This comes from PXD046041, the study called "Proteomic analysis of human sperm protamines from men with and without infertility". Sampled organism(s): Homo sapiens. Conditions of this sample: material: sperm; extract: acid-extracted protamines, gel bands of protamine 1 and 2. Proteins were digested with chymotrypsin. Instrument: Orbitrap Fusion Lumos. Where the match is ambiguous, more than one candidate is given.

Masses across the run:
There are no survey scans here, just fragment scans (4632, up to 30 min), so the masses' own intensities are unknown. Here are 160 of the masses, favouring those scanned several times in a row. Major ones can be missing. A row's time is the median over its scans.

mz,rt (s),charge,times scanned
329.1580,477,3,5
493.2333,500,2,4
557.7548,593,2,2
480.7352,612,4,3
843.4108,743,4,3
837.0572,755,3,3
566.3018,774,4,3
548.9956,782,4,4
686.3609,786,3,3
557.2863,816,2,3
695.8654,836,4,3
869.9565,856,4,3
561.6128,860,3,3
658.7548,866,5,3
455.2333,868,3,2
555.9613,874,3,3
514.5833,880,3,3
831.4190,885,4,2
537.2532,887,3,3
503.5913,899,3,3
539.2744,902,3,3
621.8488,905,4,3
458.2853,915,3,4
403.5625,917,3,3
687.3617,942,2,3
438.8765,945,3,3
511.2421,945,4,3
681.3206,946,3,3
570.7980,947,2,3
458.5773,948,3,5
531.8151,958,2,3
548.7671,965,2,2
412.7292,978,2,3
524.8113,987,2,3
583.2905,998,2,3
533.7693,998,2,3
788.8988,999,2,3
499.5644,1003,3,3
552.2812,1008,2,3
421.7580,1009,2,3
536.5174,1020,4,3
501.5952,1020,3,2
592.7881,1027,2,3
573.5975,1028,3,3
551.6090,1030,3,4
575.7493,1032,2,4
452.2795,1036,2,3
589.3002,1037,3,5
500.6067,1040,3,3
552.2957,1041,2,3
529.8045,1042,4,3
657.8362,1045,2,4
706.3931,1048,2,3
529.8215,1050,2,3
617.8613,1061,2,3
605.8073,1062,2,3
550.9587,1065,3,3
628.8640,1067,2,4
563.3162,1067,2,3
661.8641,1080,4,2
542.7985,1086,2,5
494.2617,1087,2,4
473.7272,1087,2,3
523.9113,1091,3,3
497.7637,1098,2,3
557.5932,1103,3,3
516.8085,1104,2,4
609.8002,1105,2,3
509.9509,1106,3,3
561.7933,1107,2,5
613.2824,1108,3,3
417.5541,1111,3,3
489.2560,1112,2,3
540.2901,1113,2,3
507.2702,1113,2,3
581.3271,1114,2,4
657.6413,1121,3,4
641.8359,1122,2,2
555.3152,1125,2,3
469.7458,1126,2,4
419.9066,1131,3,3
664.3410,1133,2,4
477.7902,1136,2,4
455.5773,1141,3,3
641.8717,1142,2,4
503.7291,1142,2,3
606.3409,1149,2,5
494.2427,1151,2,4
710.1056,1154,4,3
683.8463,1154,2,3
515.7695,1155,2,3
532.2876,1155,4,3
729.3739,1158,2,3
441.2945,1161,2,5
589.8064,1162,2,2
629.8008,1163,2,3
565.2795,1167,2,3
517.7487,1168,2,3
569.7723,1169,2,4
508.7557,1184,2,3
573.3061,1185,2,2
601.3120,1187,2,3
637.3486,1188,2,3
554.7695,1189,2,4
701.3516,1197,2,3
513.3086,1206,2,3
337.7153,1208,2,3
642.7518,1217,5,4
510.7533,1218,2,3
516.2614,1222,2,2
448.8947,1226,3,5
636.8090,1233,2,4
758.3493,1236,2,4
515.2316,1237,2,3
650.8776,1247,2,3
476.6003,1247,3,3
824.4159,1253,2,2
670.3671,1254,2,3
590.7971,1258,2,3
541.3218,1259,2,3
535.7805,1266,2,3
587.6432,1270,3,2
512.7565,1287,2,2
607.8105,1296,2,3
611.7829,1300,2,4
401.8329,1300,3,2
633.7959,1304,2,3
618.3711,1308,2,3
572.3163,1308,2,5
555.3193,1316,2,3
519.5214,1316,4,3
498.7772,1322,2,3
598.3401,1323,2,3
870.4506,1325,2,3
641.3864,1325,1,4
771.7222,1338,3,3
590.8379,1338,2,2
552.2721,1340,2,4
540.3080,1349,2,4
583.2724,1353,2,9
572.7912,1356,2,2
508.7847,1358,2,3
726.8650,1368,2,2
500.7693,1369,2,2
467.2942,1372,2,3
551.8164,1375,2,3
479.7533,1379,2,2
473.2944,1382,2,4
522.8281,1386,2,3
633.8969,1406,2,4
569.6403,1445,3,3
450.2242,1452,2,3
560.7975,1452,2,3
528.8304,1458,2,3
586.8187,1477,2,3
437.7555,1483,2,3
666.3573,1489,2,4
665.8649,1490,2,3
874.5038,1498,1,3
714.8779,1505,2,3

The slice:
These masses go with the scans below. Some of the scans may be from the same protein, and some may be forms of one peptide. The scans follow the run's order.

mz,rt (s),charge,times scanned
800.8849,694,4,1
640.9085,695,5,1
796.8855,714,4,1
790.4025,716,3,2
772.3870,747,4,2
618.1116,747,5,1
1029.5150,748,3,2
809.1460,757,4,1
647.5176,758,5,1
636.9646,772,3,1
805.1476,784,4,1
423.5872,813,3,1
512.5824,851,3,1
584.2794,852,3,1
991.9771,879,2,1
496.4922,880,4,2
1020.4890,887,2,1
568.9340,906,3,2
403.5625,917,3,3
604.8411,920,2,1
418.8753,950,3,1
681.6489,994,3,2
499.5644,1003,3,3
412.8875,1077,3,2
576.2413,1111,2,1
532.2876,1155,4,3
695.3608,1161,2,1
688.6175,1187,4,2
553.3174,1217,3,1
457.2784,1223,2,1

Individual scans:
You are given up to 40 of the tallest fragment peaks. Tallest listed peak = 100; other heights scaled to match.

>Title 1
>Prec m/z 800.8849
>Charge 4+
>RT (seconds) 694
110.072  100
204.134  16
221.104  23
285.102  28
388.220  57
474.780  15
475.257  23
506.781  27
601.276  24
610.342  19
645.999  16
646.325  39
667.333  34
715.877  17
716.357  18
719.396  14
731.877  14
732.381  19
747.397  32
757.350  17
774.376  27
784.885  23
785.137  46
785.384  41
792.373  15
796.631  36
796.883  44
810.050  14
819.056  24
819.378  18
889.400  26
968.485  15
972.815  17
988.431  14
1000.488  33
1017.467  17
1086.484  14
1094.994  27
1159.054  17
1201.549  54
Match: HM(+15.99)IVIHHKGGQAHHGTQNPSQDQGNSPSGK
Chance of being right: 0.90
Explained peaks:
  204.134 y2 +GK
  388.220 y4 +PS
  475.257 y5 +S
  646.325 y7 +GN
  774.376 y8 +Q
  889.400 y9 +D
  1017.467 y10 +Q
  1201.549 y12 +PS
  601.276 y12 2+
  1094.994 y22 2+
  1159.054 y23 2+ +K
  972.815 y28 3+
  285.102 b2 +HM(+15.99)
  610.342 b5 +IVI
  747.397 b6 +H
  506.781 b8 2+ +HK
  731.877 b13 2+
  1000.488 b18 2+
  667.333 b18 3+
  757.350 y8-NH3
  1086.484 y11-H2O
  221.104 b2-CH4SO
  784.885 prec-CH4SO 4+
  796.631 prec-NH3 4+
  110.072 imm H
  732.381 b13 2+ isotope
  785.137 prec-CH4SO 4+ isotope
  785.384 prec-CH4SO 4+ 2nd isotope
  796.883 prec-NH3 4+ isotope

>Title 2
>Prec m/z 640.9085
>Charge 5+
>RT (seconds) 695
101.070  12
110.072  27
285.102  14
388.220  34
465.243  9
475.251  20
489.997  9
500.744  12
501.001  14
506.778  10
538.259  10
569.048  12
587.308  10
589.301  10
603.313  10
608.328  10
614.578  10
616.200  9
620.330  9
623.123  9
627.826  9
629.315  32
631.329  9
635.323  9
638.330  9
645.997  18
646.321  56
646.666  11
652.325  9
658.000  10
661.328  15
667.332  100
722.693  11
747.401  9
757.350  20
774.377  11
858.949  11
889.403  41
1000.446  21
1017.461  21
The same neutral mass as scan 1, in a different charge state and at about the same time. Recurring here: scan 1's b8 2+, b18 3+, y4, y5, y7, y8, y9 and y10.
Match: HM(+15.99)IVIHHKGGQAHHGTQNPSQDQGNSPSGK
Chance of being right: 0.90
Explained peaks:
  388.220 y4
  475.251 y5 +S
  589.301 y6 +N
  646.321 y7 +G
  774.377 y8 +Q
  889.403 y9 +D
  1017.461 y10 +Q
  285.102 b2 +HM(+15.99)
  747.401 b6
  506.778 b8 2+ +HK
  627.826 b11 2+ +GGQ
  629.315 b17 3+
  667.332 b18 3+ +N
  757.350 y8-NH3
  1000.446 y10-NH3
  101.070 imm Q
  110.072 imm H

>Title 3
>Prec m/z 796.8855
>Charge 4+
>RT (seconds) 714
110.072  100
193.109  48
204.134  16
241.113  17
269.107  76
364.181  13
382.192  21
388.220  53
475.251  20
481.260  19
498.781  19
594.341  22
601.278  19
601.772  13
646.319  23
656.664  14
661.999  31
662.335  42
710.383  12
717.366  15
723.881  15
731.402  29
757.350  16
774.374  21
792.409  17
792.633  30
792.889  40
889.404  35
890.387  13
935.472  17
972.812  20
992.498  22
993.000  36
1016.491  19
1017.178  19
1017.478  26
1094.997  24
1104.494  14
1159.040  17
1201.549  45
Against scan 2, the neutral mass is about 15.99 Da lighter. The peaks in common include that scan's y4, y5, y7, y8 and y9. Moved by the same mass, divided by the ion's charge: that scan's b2 to 269.107, b6 to 731.402, b8 2+ to 498.781, b18 3+ to 661.999.
Match: HMIVIHHKGGQAHHGTQNPSQDQGNSPSGK
Chance of being right: 0.99
Explained peaks:
  204.134 y2 +GK
  388.220 y4 +PS
  475.251 y5 +S
  646.319 y7 +GN
  774.374 y8 +Q
  889.404 y9 +D
  1104.494 y11 +SQ
  1201.549 y12 +P
  601.278 y12 2+
  1094.997 y22 2+
  1159.040 y23 2+ +K
  972.812 y28 3+
  1016.491 y29 3+ +M
  269.107 b2 +HM
  382.192 b3 +I
  481.260 b4 +V
  594.341 b5 +I
  731.402 b6 +H
  498.781 b8 2+ +HK
  723.881 b13 2+
  792.409 b14 2+ +H
  935.472 b17 2+ +GTQ
  992.498 b18 2+ +N
  661.999 b18 3+
  757.350 y8-NH3
  364.181 b3-H2O
  241.113 a2
  792.633 prec-NH3 4+
  110.072 imm H
  662.335 b18 3+ isotope
  792.889 prec-NH3 4+ isotope
  993.000 b18 2+ isotope

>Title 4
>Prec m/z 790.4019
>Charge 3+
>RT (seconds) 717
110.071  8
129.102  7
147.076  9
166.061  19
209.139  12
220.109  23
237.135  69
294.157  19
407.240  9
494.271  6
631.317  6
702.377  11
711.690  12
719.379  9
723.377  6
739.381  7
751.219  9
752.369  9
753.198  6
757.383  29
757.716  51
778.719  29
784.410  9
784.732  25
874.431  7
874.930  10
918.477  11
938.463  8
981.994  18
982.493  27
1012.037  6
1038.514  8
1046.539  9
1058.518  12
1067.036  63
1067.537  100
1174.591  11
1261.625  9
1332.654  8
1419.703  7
Match: VHGLSKEQASASGAQKGRTQGGSQ
Chance of being right: 0.99
Explained peaks:
  147.076 y1 +Q
  918.477 y9
  1046.539 y10 +Q
  1174.591 y12 +GA
  1261.625 y13 +S
  631.317 y13 2+
  1332.654 y14 +A
  1419.703 y15 +S
  874.431 y18 2+ +EQA
  938.463 y19 2+ +K
  981.994 y20 2+ +S
  1038.514 y21 2+ +L
  1067.036 y22 2+ +G
  711.690 y22 3+
  757.383 y23 3+ +H
  237.135 b2 +VH
  294.157 b3 +G
  407.240 b4 +L
  494.271 b5 +S
  1058.518 y22-NH3 2+
  209.139 a2
  784.410 prec-H2O 3+
  784.732 prec-NH3 3+
  110.071 imm H
  757.716 y23 3+ isotope
  874.930 y18 2+ isotope
  982.493 y20 2+ isotope
  1067.537 y22 2+ isotope

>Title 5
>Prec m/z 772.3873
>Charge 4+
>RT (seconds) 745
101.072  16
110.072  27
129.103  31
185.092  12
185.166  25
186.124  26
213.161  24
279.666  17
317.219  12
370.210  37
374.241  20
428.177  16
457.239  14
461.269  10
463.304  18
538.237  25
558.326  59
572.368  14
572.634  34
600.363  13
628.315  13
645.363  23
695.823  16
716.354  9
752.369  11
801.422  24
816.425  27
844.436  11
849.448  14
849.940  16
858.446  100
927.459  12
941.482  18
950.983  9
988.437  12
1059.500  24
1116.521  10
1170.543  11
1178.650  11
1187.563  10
Match: IVIHHKGGQAHHGTQNPSQDQGNSPSGKGL
Chance of being right: 0.90
Explained peaks:
  317.219 y3 +KGL
  374.241 y4 +G
  461.269 y5 +S
  558.326 y6 +P
  279.666 y6 2+
  645.363 y7 +S
  816.425 y9 +GN
  1059.500 y11 +DQ
  1187.563 y12 +Q
  213.161 b2 +IV
  463.304 b4 +IH
  600.363 b5 +H
  1178.650 b11
  801.422 b15 2+
  858.446 b16 2+ +N
  572.634 b16 3+
  927.459 y10-NH3
  1170.543 y12-NH3
  849.448 b16-H2O 2+
  849.940 b16-NH3 2+
  941.482 b18-H2O 2+
  185.166 a2
  572.368 a5
  185.092 int. PS
  186.124 int. KG
  370.210 int. PSGK
  428.177 int. PSQD
  101.072 imm Q
  110.072 imm H

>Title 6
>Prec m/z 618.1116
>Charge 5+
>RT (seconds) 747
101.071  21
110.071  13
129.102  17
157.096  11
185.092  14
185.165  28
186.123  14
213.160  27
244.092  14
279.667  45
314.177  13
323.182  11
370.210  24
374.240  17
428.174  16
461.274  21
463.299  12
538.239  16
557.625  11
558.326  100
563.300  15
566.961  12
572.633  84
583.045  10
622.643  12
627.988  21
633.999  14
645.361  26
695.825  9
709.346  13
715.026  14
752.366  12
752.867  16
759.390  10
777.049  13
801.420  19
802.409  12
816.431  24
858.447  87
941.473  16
The same neutral mass as scan 5, at another charge and at about the same time. Recurring here: that scan's b16 2+, b16 3+, y4, y5, y6, y6 2+, y7 and y9.
Match: IVIHHKGGQAHHGTQNPSQDQGNSPSGKGL
Chance of being right: 0.90
Explained peaks:
  374.240 y4
  461.274 y5 +S
  558.326 y6 +P
  279.667 y6 2+
  645.361 y7 +S
  323.182 y7 2+
  759.390 y8 +N
  816.431 y9 +G
  213.160 b2 +IV
  463.299 b4 +IH
  801.420 b15 2+
  858.447 b16 2+ +N
  572.633 b16 3+
  633.999 b18 3+ +PS
  715.026 b20 3+ +QD
  314.177 y7-H2O 2+
  941.473 b18-H2O 2+
  185.165 a2
  157.096 int. PS-CO
  185.092 int. PS
  186.123 int. KG
  244.092 int. QD
  370.210 int. PSGK
  101.071 imm Q
  110.071 imm H

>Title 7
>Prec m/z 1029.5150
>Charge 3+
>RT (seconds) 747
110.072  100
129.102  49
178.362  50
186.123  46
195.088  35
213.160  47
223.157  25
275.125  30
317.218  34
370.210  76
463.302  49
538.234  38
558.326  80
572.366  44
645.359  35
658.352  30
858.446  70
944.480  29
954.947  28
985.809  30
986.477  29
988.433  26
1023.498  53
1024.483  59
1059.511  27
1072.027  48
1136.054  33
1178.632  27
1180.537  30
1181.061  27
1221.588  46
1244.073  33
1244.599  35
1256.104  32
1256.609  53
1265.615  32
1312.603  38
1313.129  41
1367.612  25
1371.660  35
The same neutral mass as scan 6, at another charge and at about the same time. Shared peaks include that scan's b2, b4, b16 2+, y6 and y7.
Match: IVIHHKGGQAHHGTQNPSQDQGNSPSGKGL
Chance of being right: 0.90
Explained peaks:
  317.218 y3 +KGL
  558.326 y6 +PSG
  645.359 y7 +S
  944.480 y10 +QGN
  1059.511 y11 +D
  1371.660 y14 +PSQ
  954.947 y19 2+
  1244.073 y25 2+
  1312.603 y26 2+ +H
  213.160 b2 +IV
  463.302 b4 +IH
  1178.632 b11
  658.352 b12 2+ +H
  858.446 b16 2+
  1072.027 b20 2+
  1136.054 b21 2+ +Q
  1221.588 b23 2+ +GN
  1256.609 y13-H2O
  1256.104 b24-H2O 2+
  1023.498 prec-H2O 3+
  186.123 int. KG
  195.088 int. HG
  275.125 int. HH
  370.210 int. PSGK
  110.072 imm H

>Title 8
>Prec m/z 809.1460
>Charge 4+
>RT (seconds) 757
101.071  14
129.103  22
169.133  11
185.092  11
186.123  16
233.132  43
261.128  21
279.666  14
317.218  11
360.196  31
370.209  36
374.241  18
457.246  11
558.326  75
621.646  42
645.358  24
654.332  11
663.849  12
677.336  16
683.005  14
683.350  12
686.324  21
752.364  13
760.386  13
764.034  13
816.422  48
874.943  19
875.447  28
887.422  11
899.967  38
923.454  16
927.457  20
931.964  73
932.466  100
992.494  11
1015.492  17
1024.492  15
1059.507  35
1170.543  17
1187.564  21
Compared with scan 7, this peptide measures about 147.03 Da heavier. Recurring here: that scan's y3, y6, y7 and y11. Moved by the same mass, divided by the ion's charge: that scan's b2 to 360.196 (b3 here), b16 2+ to 931.964 (b17 2+ here).
Match: M(+15.99)IVIHHKGGQAHHGTQNPSQDQGNSPSGKGL
Chance of being right: 0.90
Explained peaks:
  317.218 y3 +KGL
  374.241 y4 +G
  558.326 y6 +PS
  279.666 y6 2+
  645.358 y7 +S
  816.422 y9 +GN
  1059.507 y11 +DQ
  1187.564 y12 +Q
  686.324 y14 2+ +PS
  261.128 b2 +M(+15.99)I
  360.196 b3 +V
  760.386 b14 2+
  874.943 b16 2+ +TQ
  931.964 b17 2+ +N
  621.646 b17 3+
  683.005 b19 3+ +PS
  764.034 b21 3+ +QD
  927.457 y10-NH3
  1170.543 y12-NH3
  923.454 b17-NH3 2+
  1015.492 b19-NH3 2+
  233.132 a2
  185.092 int. PS
  186.123 int. KG
  370.209 int. PSGK
  101.071 imm Q
  875.447 b16 2+ isotope
  932.466 b17 2+ isotope

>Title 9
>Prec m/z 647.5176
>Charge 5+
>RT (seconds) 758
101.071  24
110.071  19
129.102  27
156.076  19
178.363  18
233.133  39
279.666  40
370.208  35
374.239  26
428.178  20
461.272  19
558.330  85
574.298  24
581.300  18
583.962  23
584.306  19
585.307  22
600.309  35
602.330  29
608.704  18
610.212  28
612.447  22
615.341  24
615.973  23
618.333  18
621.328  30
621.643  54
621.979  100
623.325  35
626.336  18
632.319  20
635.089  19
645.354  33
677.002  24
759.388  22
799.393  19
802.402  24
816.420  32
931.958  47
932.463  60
The same neutral mass as scan 8, in a different charge state and at about the same time. The peaks in common include that scan's b17 2+, b17 3+, y4, y6, y6 2+, y7 and y9.
Match: M(+15.99)IVIHHKGGQAHHGTQNPSQDQGNSPSGKGL
Chance of being right: 0.60
Competing matches: something else 0.40
Explained peaks:
  374.239 y4
  461.272 y5 +S
  558.330 y6 +P
  279.666 y6 2+
  645.354 y7 +S
  759.388 y8 +N
  816.420 y9 +G
  931.958 b17 2+
  621.643 b17 3+
  799.393 y9-NH3
  802.402 b15-NH3 2+
  233.133 a2
  370.208 int. PSGK
  428.178 int. PSQD
  101.071 imm Q
  110.071 imm H
  621.979 b17 3+ isotope
  932.463 b17 2+ isotope

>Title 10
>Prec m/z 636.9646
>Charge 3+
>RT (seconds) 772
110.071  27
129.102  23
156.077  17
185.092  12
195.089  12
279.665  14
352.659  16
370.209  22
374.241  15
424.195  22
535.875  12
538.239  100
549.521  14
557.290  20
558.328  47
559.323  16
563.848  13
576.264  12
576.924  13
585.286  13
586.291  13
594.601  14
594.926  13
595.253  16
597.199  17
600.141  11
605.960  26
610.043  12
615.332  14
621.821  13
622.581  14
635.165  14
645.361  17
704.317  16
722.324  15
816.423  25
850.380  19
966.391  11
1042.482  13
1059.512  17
Against scan 5, this peptide measures about 1177.65 Da lighter. The peaks in common include that scan's y4, y6, y6 2+, y7, y9 and y11.
Match: HGTQNPSQDQGNSPSGKGL
Chance of being right: 0.99
Explained peaks:
  374.241 y4
  558.328 y6 +PS
  279.665 y6 2+
  645.361 y7 +S
  816.423 y9 +GN
  1059.512 y11 +DQ
  195.089 b2 +HG
  424.195 b4 +TQ
  538.239 b5 +N
  722.324 b7 +PS
  850.380 b8 +Q
  1042.482 y11-NH3
  585.286 y12-H2O 2+
  704.317 b7-H2O
  352.659 b7-H2O 2+
  185.092 int. PS
  370.209 int. PSGK
  110.071 imm H

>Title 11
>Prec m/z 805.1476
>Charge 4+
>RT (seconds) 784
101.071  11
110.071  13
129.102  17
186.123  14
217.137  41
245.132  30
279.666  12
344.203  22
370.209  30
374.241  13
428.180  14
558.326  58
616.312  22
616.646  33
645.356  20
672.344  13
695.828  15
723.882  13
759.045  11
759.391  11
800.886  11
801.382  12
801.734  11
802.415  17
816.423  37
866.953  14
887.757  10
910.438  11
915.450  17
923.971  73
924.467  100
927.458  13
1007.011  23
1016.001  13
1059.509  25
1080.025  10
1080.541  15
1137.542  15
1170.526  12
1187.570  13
Against scan 8, this peptide measures about 15.99 Da lighter. Shared peaks include that scan's y4, y6, y6 2+, y7, y9, y11 and y12. Shifted by that mass, divided by the ion's charge: scan 8's b2 to 245.132, b3 to 344.203, b16 2+ to 866.953, b17 2+ to 923.971, b17 3+ to 616.312.
Match: MIVIHHKGGQAHHGTQNPSQDQGNSPSGKGL
Chance of being right: 0.90
Explained peaks:
  374.241 y4
  558.326 y6 +PS
  279.666 y6 2+
  645.356 y7 +S
  759.391 y8 +N
  816.423 y9 +G
  1059.509 y11 +DQ
  1187.570 y12 +Q
  245.132 b2 +MI
  344.203 b3 +V
  723.882 b13 2+
  866.953 b16 2+ +GTQ
  923.971 b17 2+ +N
  616.312 b17 3+
  1016.001 b19 2+ +PS
  1080.025 b20 2+ +Q
  1137.542 b21 2+ +D
  801.382 b22 3+ +Q
  927.458 y10-NH3
  1170.526 y12-NH3
  915.450 b17-NH3 2+
  1007.011 b19-H2O 2+
  217.137 a2
  800.886 prec-NH3 4+
  186.123 int. KG
  370.209 int. PSGK
  428.180 int. PSQD
  101.071 imm Q
  110.071 imm H
  616.646 b17 3+ isotope
  924.467 b17 2+ isotope

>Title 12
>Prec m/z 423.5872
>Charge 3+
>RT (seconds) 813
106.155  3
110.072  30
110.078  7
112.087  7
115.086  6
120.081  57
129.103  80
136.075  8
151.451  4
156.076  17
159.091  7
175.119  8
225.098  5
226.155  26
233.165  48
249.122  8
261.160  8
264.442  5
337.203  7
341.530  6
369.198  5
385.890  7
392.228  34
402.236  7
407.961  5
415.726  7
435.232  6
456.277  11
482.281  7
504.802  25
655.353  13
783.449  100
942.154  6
Match: LFPKPQRPGTK
Chance of being right: 0.90
Explained peaks:
  402.236 y4
  783.449 y7 +PQR
  392.228 y7 2+
  456.277 y8 2+ +K
  504.802 y9 2+ +P
  261.160 b2 +LF
  129.103 y1-H2O
  233.165 a2
  226.155 int. PK
  112.087 imm R-NH3
  120.081 imm F

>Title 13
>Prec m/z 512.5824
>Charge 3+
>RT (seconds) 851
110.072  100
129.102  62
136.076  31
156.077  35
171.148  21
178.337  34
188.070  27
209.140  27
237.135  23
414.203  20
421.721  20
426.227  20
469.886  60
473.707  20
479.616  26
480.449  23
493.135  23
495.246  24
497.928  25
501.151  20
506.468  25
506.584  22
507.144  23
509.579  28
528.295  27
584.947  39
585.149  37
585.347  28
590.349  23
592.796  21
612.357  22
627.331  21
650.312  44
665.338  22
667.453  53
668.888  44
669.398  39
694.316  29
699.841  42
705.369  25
Match: HVDINDHDWTRK
Chance of being right: 0.99
Explained peaks:
  590.349 y4
  705.369 y5 +D
  421.721 y6 2+ +H
  592.796 y9 2+ +IND
  650.312 y10 2+ +D
  699.841 y11 2+ +V
  237.135 b2 +HV
  694.316 b6
  473.707 b8 2+ +HD
  129.102 y1-H2O
  209.140 a2
  506.584 prec-H2O 3+
  110.072 imm H

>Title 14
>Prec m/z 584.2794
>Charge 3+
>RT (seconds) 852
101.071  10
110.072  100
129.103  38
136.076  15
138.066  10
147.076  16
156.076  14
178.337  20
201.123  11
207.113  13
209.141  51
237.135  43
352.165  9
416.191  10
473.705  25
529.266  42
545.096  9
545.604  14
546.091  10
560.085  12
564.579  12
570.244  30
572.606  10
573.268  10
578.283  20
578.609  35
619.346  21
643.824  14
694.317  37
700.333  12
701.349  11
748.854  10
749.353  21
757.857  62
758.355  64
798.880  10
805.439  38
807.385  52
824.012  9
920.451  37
Against scan 13, the neutral mass is about 215.09 Da heavier. Recurring here: that scan's b2, b6 and b8 2+. Moved by the same mass, divided by the ion's charge: scan 13's y4 to 805.439 (y6 here), y5 to 920.451 (y7 here), y6 2+ to 529.266 (y8 2+ here), y9 2+ to 700.333 (y11 2+ here), y10 2+ to 757.857 (y12 2+ here).
Match: HVDINDHDWTRKSQ
Chance of being right: 0.99
Explained peaks:
  147.076 y1 +Q
  619.346 y5
  805.439 y6 +W
  920.451 y7 +D
  529.266 y8 2+ +H
  700.333 y11 2+ +IND
  757.857 y12 2+ +D
  807.385 y13 2+ +V
  237.135 b2 +HV
  352.165 b3 +D
  694.317 b6 +IND
  416.191 b7 2+ +H
  473.705 b8 2+ +D
  748.854 y12-H2O 2+
  749.353 y12-NH3 2+
  798.880 y13-NH3 2+
  209.141 a2
  578.283 prec-H2O 3+
  578.609 prec-NH3 3+
  101.071 imm Q
  110.072 imm H
  758.355 y12 2+ isotope

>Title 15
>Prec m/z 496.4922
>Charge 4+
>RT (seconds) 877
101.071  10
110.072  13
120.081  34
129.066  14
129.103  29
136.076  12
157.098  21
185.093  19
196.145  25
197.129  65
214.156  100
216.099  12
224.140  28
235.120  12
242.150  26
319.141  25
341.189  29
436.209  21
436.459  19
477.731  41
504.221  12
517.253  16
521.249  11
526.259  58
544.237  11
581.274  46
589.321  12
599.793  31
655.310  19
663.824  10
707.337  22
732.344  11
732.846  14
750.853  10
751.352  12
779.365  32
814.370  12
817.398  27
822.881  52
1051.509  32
Match: QLPSGSSQFPHGQKGQHY
Chance of being right: 0.99
Explained peaks:
  319.141 y2 +HY
  504.221 y4 +GQ
  817.398 y7 +GQK
  477.731 y8 2+ +H
  1051.509 y9 +P
  526.259 y9 2+
  599.793 y10 2+ +F
  663.824 y11 2+ +Q
  707.337 y12 2+ +S
  750.853 y13 2+ +S
  779.365 y14 2+ +G
  822.881 y15 2+ +S
  581.274 y16 3+ +P
  436.209 y16 4+
  242.150 b2 +QL
  655.310 y11-NH3 2+
  814.370 y15-NH3 2+
  224.140 b2-H2O
  101.071 a1
  214.156 a2
  157.098 int. PS-CO
  185.093 int. PS
  216.099 int. SQ
  235.120 int. PH
  544.237 int. PSGSSQ
  110.072 imm H
  120.081 imm F
  136.076 imm Y
  436.459 y16 4+ isotope
  751.352 y13 2+ isotope

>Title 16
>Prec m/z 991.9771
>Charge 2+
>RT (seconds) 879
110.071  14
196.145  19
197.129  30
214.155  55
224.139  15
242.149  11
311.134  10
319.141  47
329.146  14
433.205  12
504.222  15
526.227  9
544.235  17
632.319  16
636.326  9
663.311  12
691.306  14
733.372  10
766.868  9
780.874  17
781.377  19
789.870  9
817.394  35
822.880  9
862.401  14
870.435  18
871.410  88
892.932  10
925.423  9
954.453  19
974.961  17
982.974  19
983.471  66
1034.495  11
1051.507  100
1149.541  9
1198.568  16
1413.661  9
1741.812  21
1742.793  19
Same neutral mass as scan 15, at another charge and at about the same time. Shared peaks include that scan's b2, y2, y4, y7, y9 and y15 2+.
Match: QLPSGSSQFPHGQKGQHY
Chance of being right: 0.99
Explained peaks:
  319.141 y2 +HY
  504.222 y4 +GQ
  632.319 y5 +K
  817.394 y7 +GQ
  954.453 y8 +H
  1051.507 y9 +P
  1198.568 y10 +F
  1413.661 y12 +SQ
  822.880 y15 2+ +SGS
  1741.812 y16 +P
  871.410 y16 2+
  242.149 b2 +QL
  1034.495 y9-NH3
  862.401 y16-H2O 2+
  224.139 b2-H2O
  1149.541 b11-NH3
  892.932 b17-NH3 2+
  214.155 a2
  982.974 prec-H2O 2+
  983.471 prec-NH3 2+
  329.146 int. PSGS
  544.235 int. PSGSSQ
  110.071 imm H

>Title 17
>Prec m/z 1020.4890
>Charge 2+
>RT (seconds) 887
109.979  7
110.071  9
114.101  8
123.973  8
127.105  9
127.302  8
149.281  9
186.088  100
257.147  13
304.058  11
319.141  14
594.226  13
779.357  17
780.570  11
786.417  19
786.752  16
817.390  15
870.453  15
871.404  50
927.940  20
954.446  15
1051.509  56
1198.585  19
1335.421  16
Relative to scan 15, this peptide measures about 57.02 Da heavier. The peaks in common include that scan's y2, y7, y9 and y14 2+.
Match: GQLPSGSSQFPHGQKGQHY
Chance of being right: 0.90
Explained peaks:
  319.141 y2 +HY
  817.390 y7
  954.446 y8 +H
  1051.509 y9 +P
  1198.585 y10 +F
  779.357 y14 2+
  871.404 y16 2+ +PS
  927.940 y17 2+ +L
  186.088 b2 +GQ
  110.071 imm H

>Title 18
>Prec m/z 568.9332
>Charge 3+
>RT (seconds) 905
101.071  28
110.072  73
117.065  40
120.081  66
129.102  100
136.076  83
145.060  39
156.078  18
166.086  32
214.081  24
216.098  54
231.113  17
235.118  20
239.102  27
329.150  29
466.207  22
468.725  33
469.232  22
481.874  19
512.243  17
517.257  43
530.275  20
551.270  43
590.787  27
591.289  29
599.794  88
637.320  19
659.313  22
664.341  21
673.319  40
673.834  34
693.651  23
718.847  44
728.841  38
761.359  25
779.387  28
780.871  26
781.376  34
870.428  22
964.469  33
Match: GSSQFPHGQKGQHYF
Chance of being right: 0.99
Explained peaks:
  166.086 y1 +F
  329.150 y2 +Y
  466.207 y3 +H
  779.387 y6 +KGQ
  964.469 y8 +GQ
  551.270 y9 2+ +H
  599.794 y10 2+ +P
  673.319 y11 2+ +F
  780.871 y13 2+ +SQ
  145.060 b2 +GS
  591.289 y10-NH3 2+
  728.841 y12-NH3 2+
  214.081 b3-H2O
  761.359 b14-H2O 2+
  117.065 a2
  216.098 int. SQ
  235.118 int. PH
  101.071 imm Q
  110.072 imm H
  120.081 imm F
  136.076 imm Y
  781.376 y13 2+ isotope

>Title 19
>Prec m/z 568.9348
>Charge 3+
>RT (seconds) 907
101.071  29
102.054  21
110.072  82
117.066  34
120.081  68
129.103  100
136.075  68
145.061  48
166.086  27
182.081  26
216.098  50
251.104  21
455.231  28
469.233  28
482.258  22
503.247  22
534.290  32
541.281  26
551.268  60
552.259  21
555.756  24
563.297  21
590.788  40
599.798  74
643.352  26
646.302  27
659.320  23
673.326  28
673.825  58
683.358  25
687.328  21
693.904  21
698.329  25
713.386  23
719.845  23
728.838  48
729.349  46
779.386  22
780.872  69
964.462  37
Same precursor as scan 18 and at about the same time. Shared peaks include scan 18's b2, y1, y6, y8, y9 2+, y10 2+, y11 2+ and y13 2+.
Match: GSSQFPHGQKGQHYF
Chance of being right: 0.99
Explained peaks:
  166.086 y1 +F
  779.386 y6
  964.462 y8 +GQ
  551.268 y9 2+ +H
  599.798 y10 2+ +P
  673.326 y11 2+ +F
  780.872 y13 2+ +SQ
  145.061 b2 +GS
  728.838 y12-NH3 2+
  117.066 a2
  216.098 int. SQ
  101.071 imm Q
  110.072 imm H
  120.081 imm F
  136.075 imm Y

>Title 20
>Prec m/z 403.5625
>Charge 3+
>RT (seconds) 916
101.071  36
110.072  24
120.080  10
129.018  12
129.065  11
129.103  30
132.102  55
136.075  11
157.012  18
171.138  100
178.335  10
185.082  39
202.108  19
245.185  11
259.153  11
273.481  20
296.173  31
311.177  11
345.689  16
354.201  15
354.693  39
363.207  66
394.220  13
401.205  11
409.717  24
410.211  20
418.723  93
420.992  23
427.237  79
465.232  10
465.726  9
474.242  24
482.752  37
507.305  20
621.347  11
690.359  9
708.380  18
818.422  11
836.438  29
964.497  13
Match: KQHLGGSQQLL
Chance of being right: 0.99
Explained peaks:
  132.102 y1 +L
  245.185 y2 +L
  394.220 b3 +KQH
  507.305 b4 +L
  621.347 b6 +GG
  311.177 b6 2+
  708.380 b7 +S
  354.693 b7 2+
  836.438 b8 +Q
  418.723 b8 2+
  964.497 b9 +Q
  482.752 b9 2+
  120.080 b2-H2O 2+
  345.689 b7-H2O 2+
  818.422 b8-H2O
  409.717 b8-H2O 2+
  410.211 b8-NH3 2+
  474.242 b9-NH3 2+
  101.071 imm Q
  110.072 imm H

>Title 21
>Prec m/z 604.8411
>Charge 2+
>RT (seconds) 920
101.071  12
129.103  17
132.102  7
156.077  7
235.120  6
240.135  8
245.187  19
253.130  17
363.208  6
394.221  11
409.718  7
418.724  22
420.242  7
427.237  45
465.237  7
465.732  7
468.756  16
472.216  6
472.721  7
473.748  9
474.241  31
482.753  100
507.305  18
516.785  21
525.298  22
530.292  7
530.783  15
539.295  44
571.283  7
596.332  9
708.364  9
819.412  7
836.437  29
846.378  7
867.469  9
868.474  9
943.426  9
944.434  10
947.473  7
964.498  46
The same neutral mass as scan 20, at another charge and at about the same time. Recurring here: that scan's b3, b4, b8, b8 2+, b9, b9 2+, y1 and y2.
Match: KQHLGGSQQLL
Chance of being right: 0.99
Explained peaks:
  132.102 y1 +L
  245.187 y2 +L
  394.221 b3 +KQH
  507.305 b4 +L
  836.437 b8
  418.724 b8 2+
  964.498 b9 +Q
  482.753 b9 2+
  539.295 b10 2+ +L
  240.135 b2-NH3
  819.412 b8-NH3
  409.718 b8-H2O 2+
  947.473 b9-NH3
  473.748 b9-H2O 2+
  474.241 b9-NH3 2+
  530.292 b10-H2O 2+
  530.783 b10-NH3 2+
  596.332 prec-NH3 2+
  101.071 imm Q

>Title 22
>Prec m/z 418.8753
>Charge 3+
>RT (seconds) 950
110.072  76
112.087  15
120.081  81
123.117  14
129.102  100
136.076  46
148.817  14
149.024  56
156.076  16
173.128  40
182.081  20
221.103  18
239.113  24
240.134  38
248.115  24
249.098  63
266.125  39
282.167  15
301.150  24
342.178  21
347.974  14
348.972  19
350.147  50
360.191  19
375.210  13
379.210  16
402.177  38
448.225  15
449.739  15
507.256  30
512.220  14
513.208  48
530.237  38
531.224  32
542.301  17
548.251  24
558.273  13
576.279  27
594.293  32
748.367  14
Match: SKGSFSIQHTY
Chance of being right: 0.99
Explained peaks:
  182.081 y1 +Y
  548.251 y4 +QHT
  748.367 y6 +SI
  448.225 y7 2+ +F
  360.191 b4
  507.256 b5 +F
  594.293 b6 +S
  402.177 y3-H2O
  530.237 y4-H2O
  531.224 y4-NH3
  342.178 b4-H2O
  576.279 b6-H2O
  266.125 int. QH
  379.210 int. IQH
  110.072 imm H
  120.081 imm F
  136.076 imm Y

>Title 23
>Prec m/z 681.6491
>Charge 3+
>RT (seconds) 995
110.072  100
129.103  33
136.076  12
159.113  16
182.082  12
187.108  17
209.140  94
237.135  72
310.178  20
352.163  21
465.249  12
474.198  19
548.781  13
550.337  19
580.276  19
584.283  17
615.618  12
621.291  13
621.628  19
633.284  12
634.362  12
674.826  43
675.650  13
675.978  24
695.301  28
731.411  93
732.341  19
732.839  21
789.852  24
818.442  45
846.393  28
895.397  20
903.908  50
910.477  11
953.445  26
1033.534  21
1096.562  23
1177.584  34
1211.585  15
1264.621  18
Compared with scan 14, the neutral mass is about 292.11 Da heavier. The peaks in common include scan 14's b2 and b3. Shifted by that mass, divided by the ion's charge: scan 14's y11 2+ to 846.393 (y13 2+ here), y12 2+ to 903.908 (y14 2+ here), y13 2+ to 953.445 (y15 2+ here).
Match: HVDIN(+0.98)DHDWTRKSQQY
Chance of being right: 0.99
Explained peaks:
  182.082 y1 +Y
  910.477 y7
  1096.562 y8 +W
  548.781 y8 2+
  1211.585 y9 +D
  674.826 y10 2+ +H
  732.341 y11 2+ +D
  789.852 y12 2+ +N(+0.98)
  846.393 y13 2+ +I
  903.908 y14 2+ +D
  953.445 y15 2+ +V
  237.135 b2 +HV
  352.163 b3 +D
  465.249 b4 +I
  580.276 b5 +N(+0.98)
  695.301 b6 +D
  474.198 b8 2+ +HD
  895.397 y14-NH3 2+
  209.140 a2
  675.650 prec-H2O 3+
  675.978 prec-NH3 3+
  110.072 imm H
  136.076 imm Y
  732.839 y11 2+ isotope

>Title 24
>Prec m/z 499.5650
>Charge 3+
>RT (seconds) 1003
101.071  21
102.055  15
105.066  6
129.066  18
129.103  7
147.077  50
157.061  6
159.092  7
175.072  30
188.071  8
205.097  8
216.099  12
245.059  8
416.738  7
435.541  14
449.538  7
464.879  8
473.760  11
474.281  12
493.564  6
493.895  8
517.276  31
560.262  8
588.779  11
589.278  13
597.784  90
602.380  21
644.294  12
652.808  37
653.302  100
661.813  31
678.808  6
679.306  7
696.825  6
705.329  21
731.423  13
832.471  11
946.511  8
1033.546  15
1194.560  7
Match: SSQ(+0.98)C(+57.02)SNTEKRLW
Chance of being right: 0.98
Explained peaks:
  205.097 y1 +W
  474.281 y3 +RL
  602.380 y4 +K
  731.423 y5 +E
  832.471 y6 +T
  416.738 y6 2+
  946.511 y7 +N
  473.760 y7 2+
  1033.546 y8 +S
  517.276 y8 2+
  661.813 y10 2+ +Q(+0.98)C(+57.02)
  705.329 y11 2+ +S
  175.072 b2 +SS
  588.779 y9-NH3 2+
  652.808 y10-H2O 2+
  653.302 y10-NH3 2+
  157.061 b2-H2O
  147.077 a2
  493.564 prec-H2O 3+
  493.895 prec-NH3 3+
  216.099 int. NT
  102.055 imm E
  159.092 imm W
  589.278 y9-NH3 2+ isotope

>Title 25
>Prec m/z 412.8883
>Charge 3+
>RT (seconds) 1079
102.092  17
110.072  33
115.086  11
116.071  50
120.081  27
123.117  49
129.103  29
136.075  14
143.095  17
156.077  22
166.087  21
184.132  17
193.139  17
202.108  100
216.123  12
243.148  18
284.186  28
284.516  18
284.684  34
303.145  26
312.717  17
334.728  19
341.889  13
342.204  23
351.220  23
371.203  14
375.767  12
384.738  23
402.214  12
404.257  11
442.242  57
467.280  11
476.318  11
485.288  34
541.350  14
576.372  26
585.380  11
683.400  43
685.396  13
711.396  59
Match: RDVAPQAPVHF
Chance of being right: 0.99
Explained peaks:
  166.087 y1 +F
  303.145 y2 +H
  402.214 y3 +V
  371.203 b3 +RDV
  442.242 b4 +A
  110.072 imm H
  120.081 imm F

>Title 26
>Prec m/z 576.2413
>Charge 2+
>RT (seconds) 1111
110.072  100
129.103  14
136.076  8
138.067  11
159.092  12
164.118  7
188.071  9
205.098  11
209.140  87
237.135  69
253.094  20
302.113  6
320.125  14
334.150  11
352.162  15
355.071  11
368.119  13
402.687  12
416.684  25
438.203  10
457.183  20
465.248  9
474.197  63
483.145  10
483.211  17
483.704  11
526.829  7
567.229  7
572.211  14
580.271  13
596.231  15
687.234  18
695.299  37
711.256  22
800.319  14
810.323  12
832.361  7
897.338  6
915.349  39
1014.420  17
Relative to scan 23, the neutral mass is about 891.46 Da lighter. Shared peaks include scan 23's b2, b3, b4, b5, b6 and b8 2+. Moved by the same mass: scan 23's y8 to 205.098 (y1 here), y9 to 320.125 (y2 here).
Match: HVDIN(+0.98)DHDW
Chance of being right: 0.99
Explained peaks:
  205.098 y1 +W
  320.125 y2 +D
  457.183 y3 +H
  572.211 y4 +D
  687.234 y5 +N(+0.98)
  800.319 y6 +I
  915.349 y7 +D
  1014.420 y8 +V
  237.135 b2 +HV
  352.162 b3 +D
  465.248 b4 +I
  580.271 b5 +N(+0.98)
  695.299 b6 +D
  832.361 b7 +H
  416.684 b7 2+
  474.197 b8 2+ +D
  302.113 y2-H2O
  897.338 y7-H2O
  334.150 b3-H2O
  209.140 a2
  253.094 int. DH
  368.119 int. N(+0.98)DH
  483.145 int. N(+0.98)DHD
  110.072 imm H
  159.092 imm W

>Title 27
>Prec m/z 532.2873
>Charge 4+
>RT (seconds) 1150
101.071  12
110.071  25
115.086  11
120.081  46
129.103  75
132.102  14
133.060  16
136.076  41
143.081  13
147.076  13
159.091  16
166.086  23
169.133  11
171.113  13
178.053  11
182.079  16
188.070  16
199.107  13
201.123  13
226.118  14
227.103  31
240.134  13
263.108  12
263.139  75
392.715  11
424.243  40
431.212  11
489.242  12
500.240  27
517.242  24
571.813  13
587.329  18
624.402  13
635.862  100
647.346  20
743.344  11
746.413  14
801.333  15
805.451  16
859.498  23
Match: AAAM(+15.99)GVPEIPGEKLVTERNK
Chance of being right: 0.90
Explained peaks:
  647.346 y5
  746.413 y6 +V
  859.498 y7 +L
  587.329 y10 2+ +GEK
  635.862 y11 2+ +P
  424.243 y11 3+
  805.451 y14 2+ +PEI
  143.081 b2 +AA
  517.242 b6
  743.344 b8 +PE
  129.103 y1-H2O
  115.086 a2

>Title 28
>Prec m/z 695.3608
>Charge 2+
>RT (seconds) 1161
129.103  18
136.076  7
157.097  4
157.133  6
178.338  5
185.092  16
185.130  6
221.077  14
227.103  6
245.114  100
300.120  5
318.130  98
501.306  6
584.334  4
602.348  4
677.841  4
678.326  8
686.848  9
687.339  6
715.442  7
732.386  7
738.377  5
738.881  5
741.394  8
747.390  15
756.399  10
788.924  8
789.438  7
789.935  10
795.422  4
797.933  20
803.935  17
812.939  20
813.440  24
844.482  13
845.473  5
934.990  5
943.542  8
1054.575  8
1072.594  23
Match: TGKTITLEVEPSD
Chance of being right: 0.99
Explained peaks:
  221.077 y2 +SD
  318.130 y3 +P
  501.306 b5
  602.348 b6 +T
  715.442 b7 +L
  844.482 b8 +E
  943.542 b9 +V
  1072.594 b10 +E
  300.120 y3-H2O
  1054.575 b10-H2O
  686.848 prec-NH3 2+

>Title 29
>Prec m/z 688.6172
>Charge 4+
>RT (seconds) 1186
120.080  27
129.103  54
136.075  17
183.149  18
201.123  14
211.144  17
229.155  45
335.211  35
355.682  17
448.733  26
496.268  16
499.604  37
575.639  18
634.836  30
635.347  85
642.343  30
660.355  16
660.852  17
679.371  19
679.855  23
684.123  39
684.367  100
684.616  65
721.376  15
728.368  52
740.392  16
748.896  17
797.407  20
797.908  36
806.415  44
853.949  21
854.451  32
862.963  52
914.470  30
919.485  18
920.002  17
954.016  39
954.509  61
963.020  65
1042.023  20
Match: QIRDNTVSIIDEEQLRGDRRQPL
Chance of being right: 0.90
Explained peaks:
  229.155 y2 +PL
  335.211 y5 2+ +RRQ
  684.367 y11 2+
  748.896 y12 2+ +E
  499.604 y12 3+
  806.415 y13 2+ +D
  862.963 y14 2+ +I
  575.639 y14 3+
  919.485 y15 2+ +I
  963.020 y16 2+ +S
  642.343 y16 3+
  728.368 b6
  914.470 b8 +VS
  1042.023 b18 2+
  211.144 y2-H2O
  740.392 y12-NH3 2+
  797.407 y13-H2O 2+
  797.908 y13-NH3 2+
  853.949 y14-H2O 2+
  854.451 y14-NH3 2+
  954.016 y16-H2O 2+
  954.509 y16-NH3 2+
  355.682 b6-H2O 2+
  448.733 b8-H2O 2+
  684.123 prec-H2O 4+
  201.123 int. TV

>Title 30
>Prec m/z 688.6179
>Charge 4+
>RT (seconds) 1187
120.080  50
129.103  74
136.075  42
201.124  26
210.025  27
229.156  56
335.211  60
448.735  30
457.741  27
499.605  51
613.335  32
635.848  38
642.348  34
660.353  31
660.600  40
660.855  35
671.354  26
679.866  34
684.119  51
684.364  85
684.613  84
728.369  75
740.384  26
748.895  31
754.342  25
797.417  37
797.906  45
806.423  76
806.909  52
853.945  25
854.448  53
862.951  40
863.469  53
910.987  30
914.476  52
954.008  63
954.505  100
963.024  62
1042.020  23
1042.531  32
Same precursor as scan 29 and at about the same time. Shared peaks include scan 29's y2, y5 2+, y12 2+, y12 3+, y13 2+, y14 2+, y16 2+ and y16 3+.
Match: QIRDNTVSIIDEEQLRGDRRQPL
Chance of being right: 0.90
Explained peaks:
  229.156 y2 +PL
  335.211 y5 2+ +RRQ
  748.895 y12 2+
  499.605 y12 3+
  806.423 y13 2+ +D
  862.951 y14 2+ +I
  613.335 y15 3+ +I
  963.024 y16 2+ +S
  642.348 y16 3+
  728.369 b6
  914.476 b8 +VS
  457.741 b8 2+
  1042.020 b18 2+
  740.384 y12-NH3 2+
  797.417 y13-H2O 2+
  797.906 y13-NH3 2+
  853.945 y14-H2O 2+
  854.448 y14-NH3 2+
  910.987 y15-NH3 2+
  954.008 y16-H2O 2+
  954.505 y16-NH3 2+
  448.735 b8-H2O 2+
  684.119 prec-H2O 4+
  684.364 prec-NH3 4+
  201.124 int. TV
  684.613 prec-NH3 4+ isotope
  1042.531 b18 2+ isotope

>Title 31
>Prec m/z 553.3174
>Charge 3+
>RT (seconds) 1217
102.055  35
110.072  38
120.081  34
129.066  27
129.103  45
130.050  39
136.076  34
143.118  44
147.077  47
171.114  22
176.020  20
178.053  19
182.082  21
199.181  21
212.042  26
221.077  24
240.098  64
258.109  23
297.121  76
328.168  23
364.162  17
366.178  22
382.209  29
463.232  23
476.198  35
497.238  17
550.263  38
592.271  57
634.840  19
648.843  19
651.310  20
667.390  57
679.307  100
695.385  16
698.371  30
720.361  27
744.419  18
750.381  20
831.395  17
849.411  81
Match: no peptide assigned

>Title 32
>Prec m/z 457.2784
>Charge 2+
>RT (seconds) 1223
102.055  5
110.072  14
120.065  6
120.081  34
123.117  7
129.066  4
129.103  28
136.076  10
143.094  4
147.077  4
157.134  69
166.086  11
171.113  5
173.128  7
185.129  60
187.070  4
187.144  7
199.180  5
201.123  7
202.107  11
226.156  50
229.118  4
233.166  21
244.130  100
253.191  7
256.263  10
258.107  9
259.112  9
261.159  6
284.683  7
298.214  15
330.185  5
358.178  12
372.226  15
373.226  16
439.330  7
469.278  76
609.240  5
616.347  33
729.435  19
Match: ALLFPKPQ
Chance of being right: 0.99
Explained peaks:
  147.077 y1 +Q
  244.130 y2 +P
  372.226 y3 +K
  469.278 y4 +P
  616.347 y5 +F
  729.435 y6 +L
  185.129 b2 +AL
  298.214 b3 +L
  129.066 y1-H2O
  157.134 a2
  226.156 int. PK
  233.166 int. LF-CO
  261.159 int. LF
  373.226 int. FPK
  120.081 imm F

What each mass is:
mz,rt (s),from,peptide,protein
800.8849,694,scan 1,HM(+15.99)IVIHHKGGQAHHGTQNPSQDQGNSPSGK,SEMG2
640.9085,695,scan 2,HM(+15.99)IVIHHKGGQAHHGTQNPSQDQGNSPSGK,SEMG2
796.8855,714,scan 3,HMIVIHHKGGQAHHGTQNPSQDQGNSPSGK,SEMG2
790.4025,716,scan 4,VHGLSKEQASASGAQKGRTQGGSQ,SEMG2
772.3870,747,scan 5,IVIHHKGGQAHHGTQNPSQDQGNSPSGKGL,SEMG2
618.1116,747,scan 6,IVIHHKGGQAHHGTQNPSQDQGNSPSGKGL,SEMG2
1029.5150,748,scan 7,IVIHHKGGQAHHGTQNPSQDQGNSPSGKGL,SEMG2
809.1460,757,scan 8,M(+15.99)IVIHHKGGQAHHGTQNPSQDQGNSPSGKGL,SEMG2
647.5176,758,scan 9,M(+15.99)IVIHHKGGQAHHGTQNPSQDQGNSPSGKGL (uncertain),"SEMG2, if the peptide is right"
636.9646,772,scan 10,HGTQNPSQDQGNSPSGKGL,SEMG2
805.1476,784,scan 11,MIVIHHKGGQAHHGTQNPSQDQGNSPSGKGL,SEMG2
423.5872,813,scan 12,LFPKPQRPGTK,CYLC2
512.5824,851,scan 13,HVDINDHDWTRK,SEMG2
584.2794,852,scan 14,HVDINDHDWTRKSQ,SEMG2
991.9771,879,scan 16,QLPSGSSQFPHGQKGQHY,SEMG2
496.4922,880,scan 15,QLPSGSSQFPHGQKGQHY,SEMG2
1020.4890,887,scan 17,GQLPSGSSQFPHGQKGQHY,SEMG2
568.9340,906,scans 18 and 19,GSSQFPHGQKGQHYF,SEMG2
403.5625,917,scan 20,KQHLGGSQQLL,SEMG2
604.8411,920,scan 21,KQHLGGSQQLL,SEMG2
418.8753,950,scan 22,SKGSFSIQHTY,SEMG2
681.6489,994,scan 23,HVDIN(+0.98)DHDWTRKSQQY,SEMG2
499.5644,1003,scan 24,SSQ(+0.98)C(+57.02)SNTEKRLW,SEMG2
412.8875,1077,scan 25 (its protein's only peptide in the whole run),RDVAPQAPVHF,HINT2 (rests on one peptide)
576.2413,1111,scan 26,HVDIN(+0.98)DHDW,SEMG2
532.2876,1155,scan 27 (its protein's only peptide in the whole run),AAAM(+15.99)GVPEIPGEKLVTERNK,ASRGL1 (rests on one peptide)
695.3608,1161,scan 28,TGKTITLEVEPSD,UBA52 (or a close relative)
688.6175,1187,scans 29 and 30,QIRDNTVSIIDEEQLRGDRRQPL,CYLC2
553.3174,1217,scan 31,not assigned,-
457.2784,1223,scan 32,ALLFPKPQ,CYLC2

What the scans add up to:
- Scans 1, 2, 3, 4, 5, 6, 7, 8, 10, 11, 13, 14, 15, 16, 17, 18, 19, 20, 21, 22, 23, 24 and 26: 15 peptides of Semenogelin-2 (SEMG2, Q02383). These scans cover residues 30-49, 59-85, 97-107 and 124-191 of its 582 residues. Scan 9 may belong here too.
- Scans 12, 29, 30 and 32: 3 peptides of Cylicin-2 (CYLC2, Q14093). These scans cover residues 34-46 and 53-75 of its 348 residues.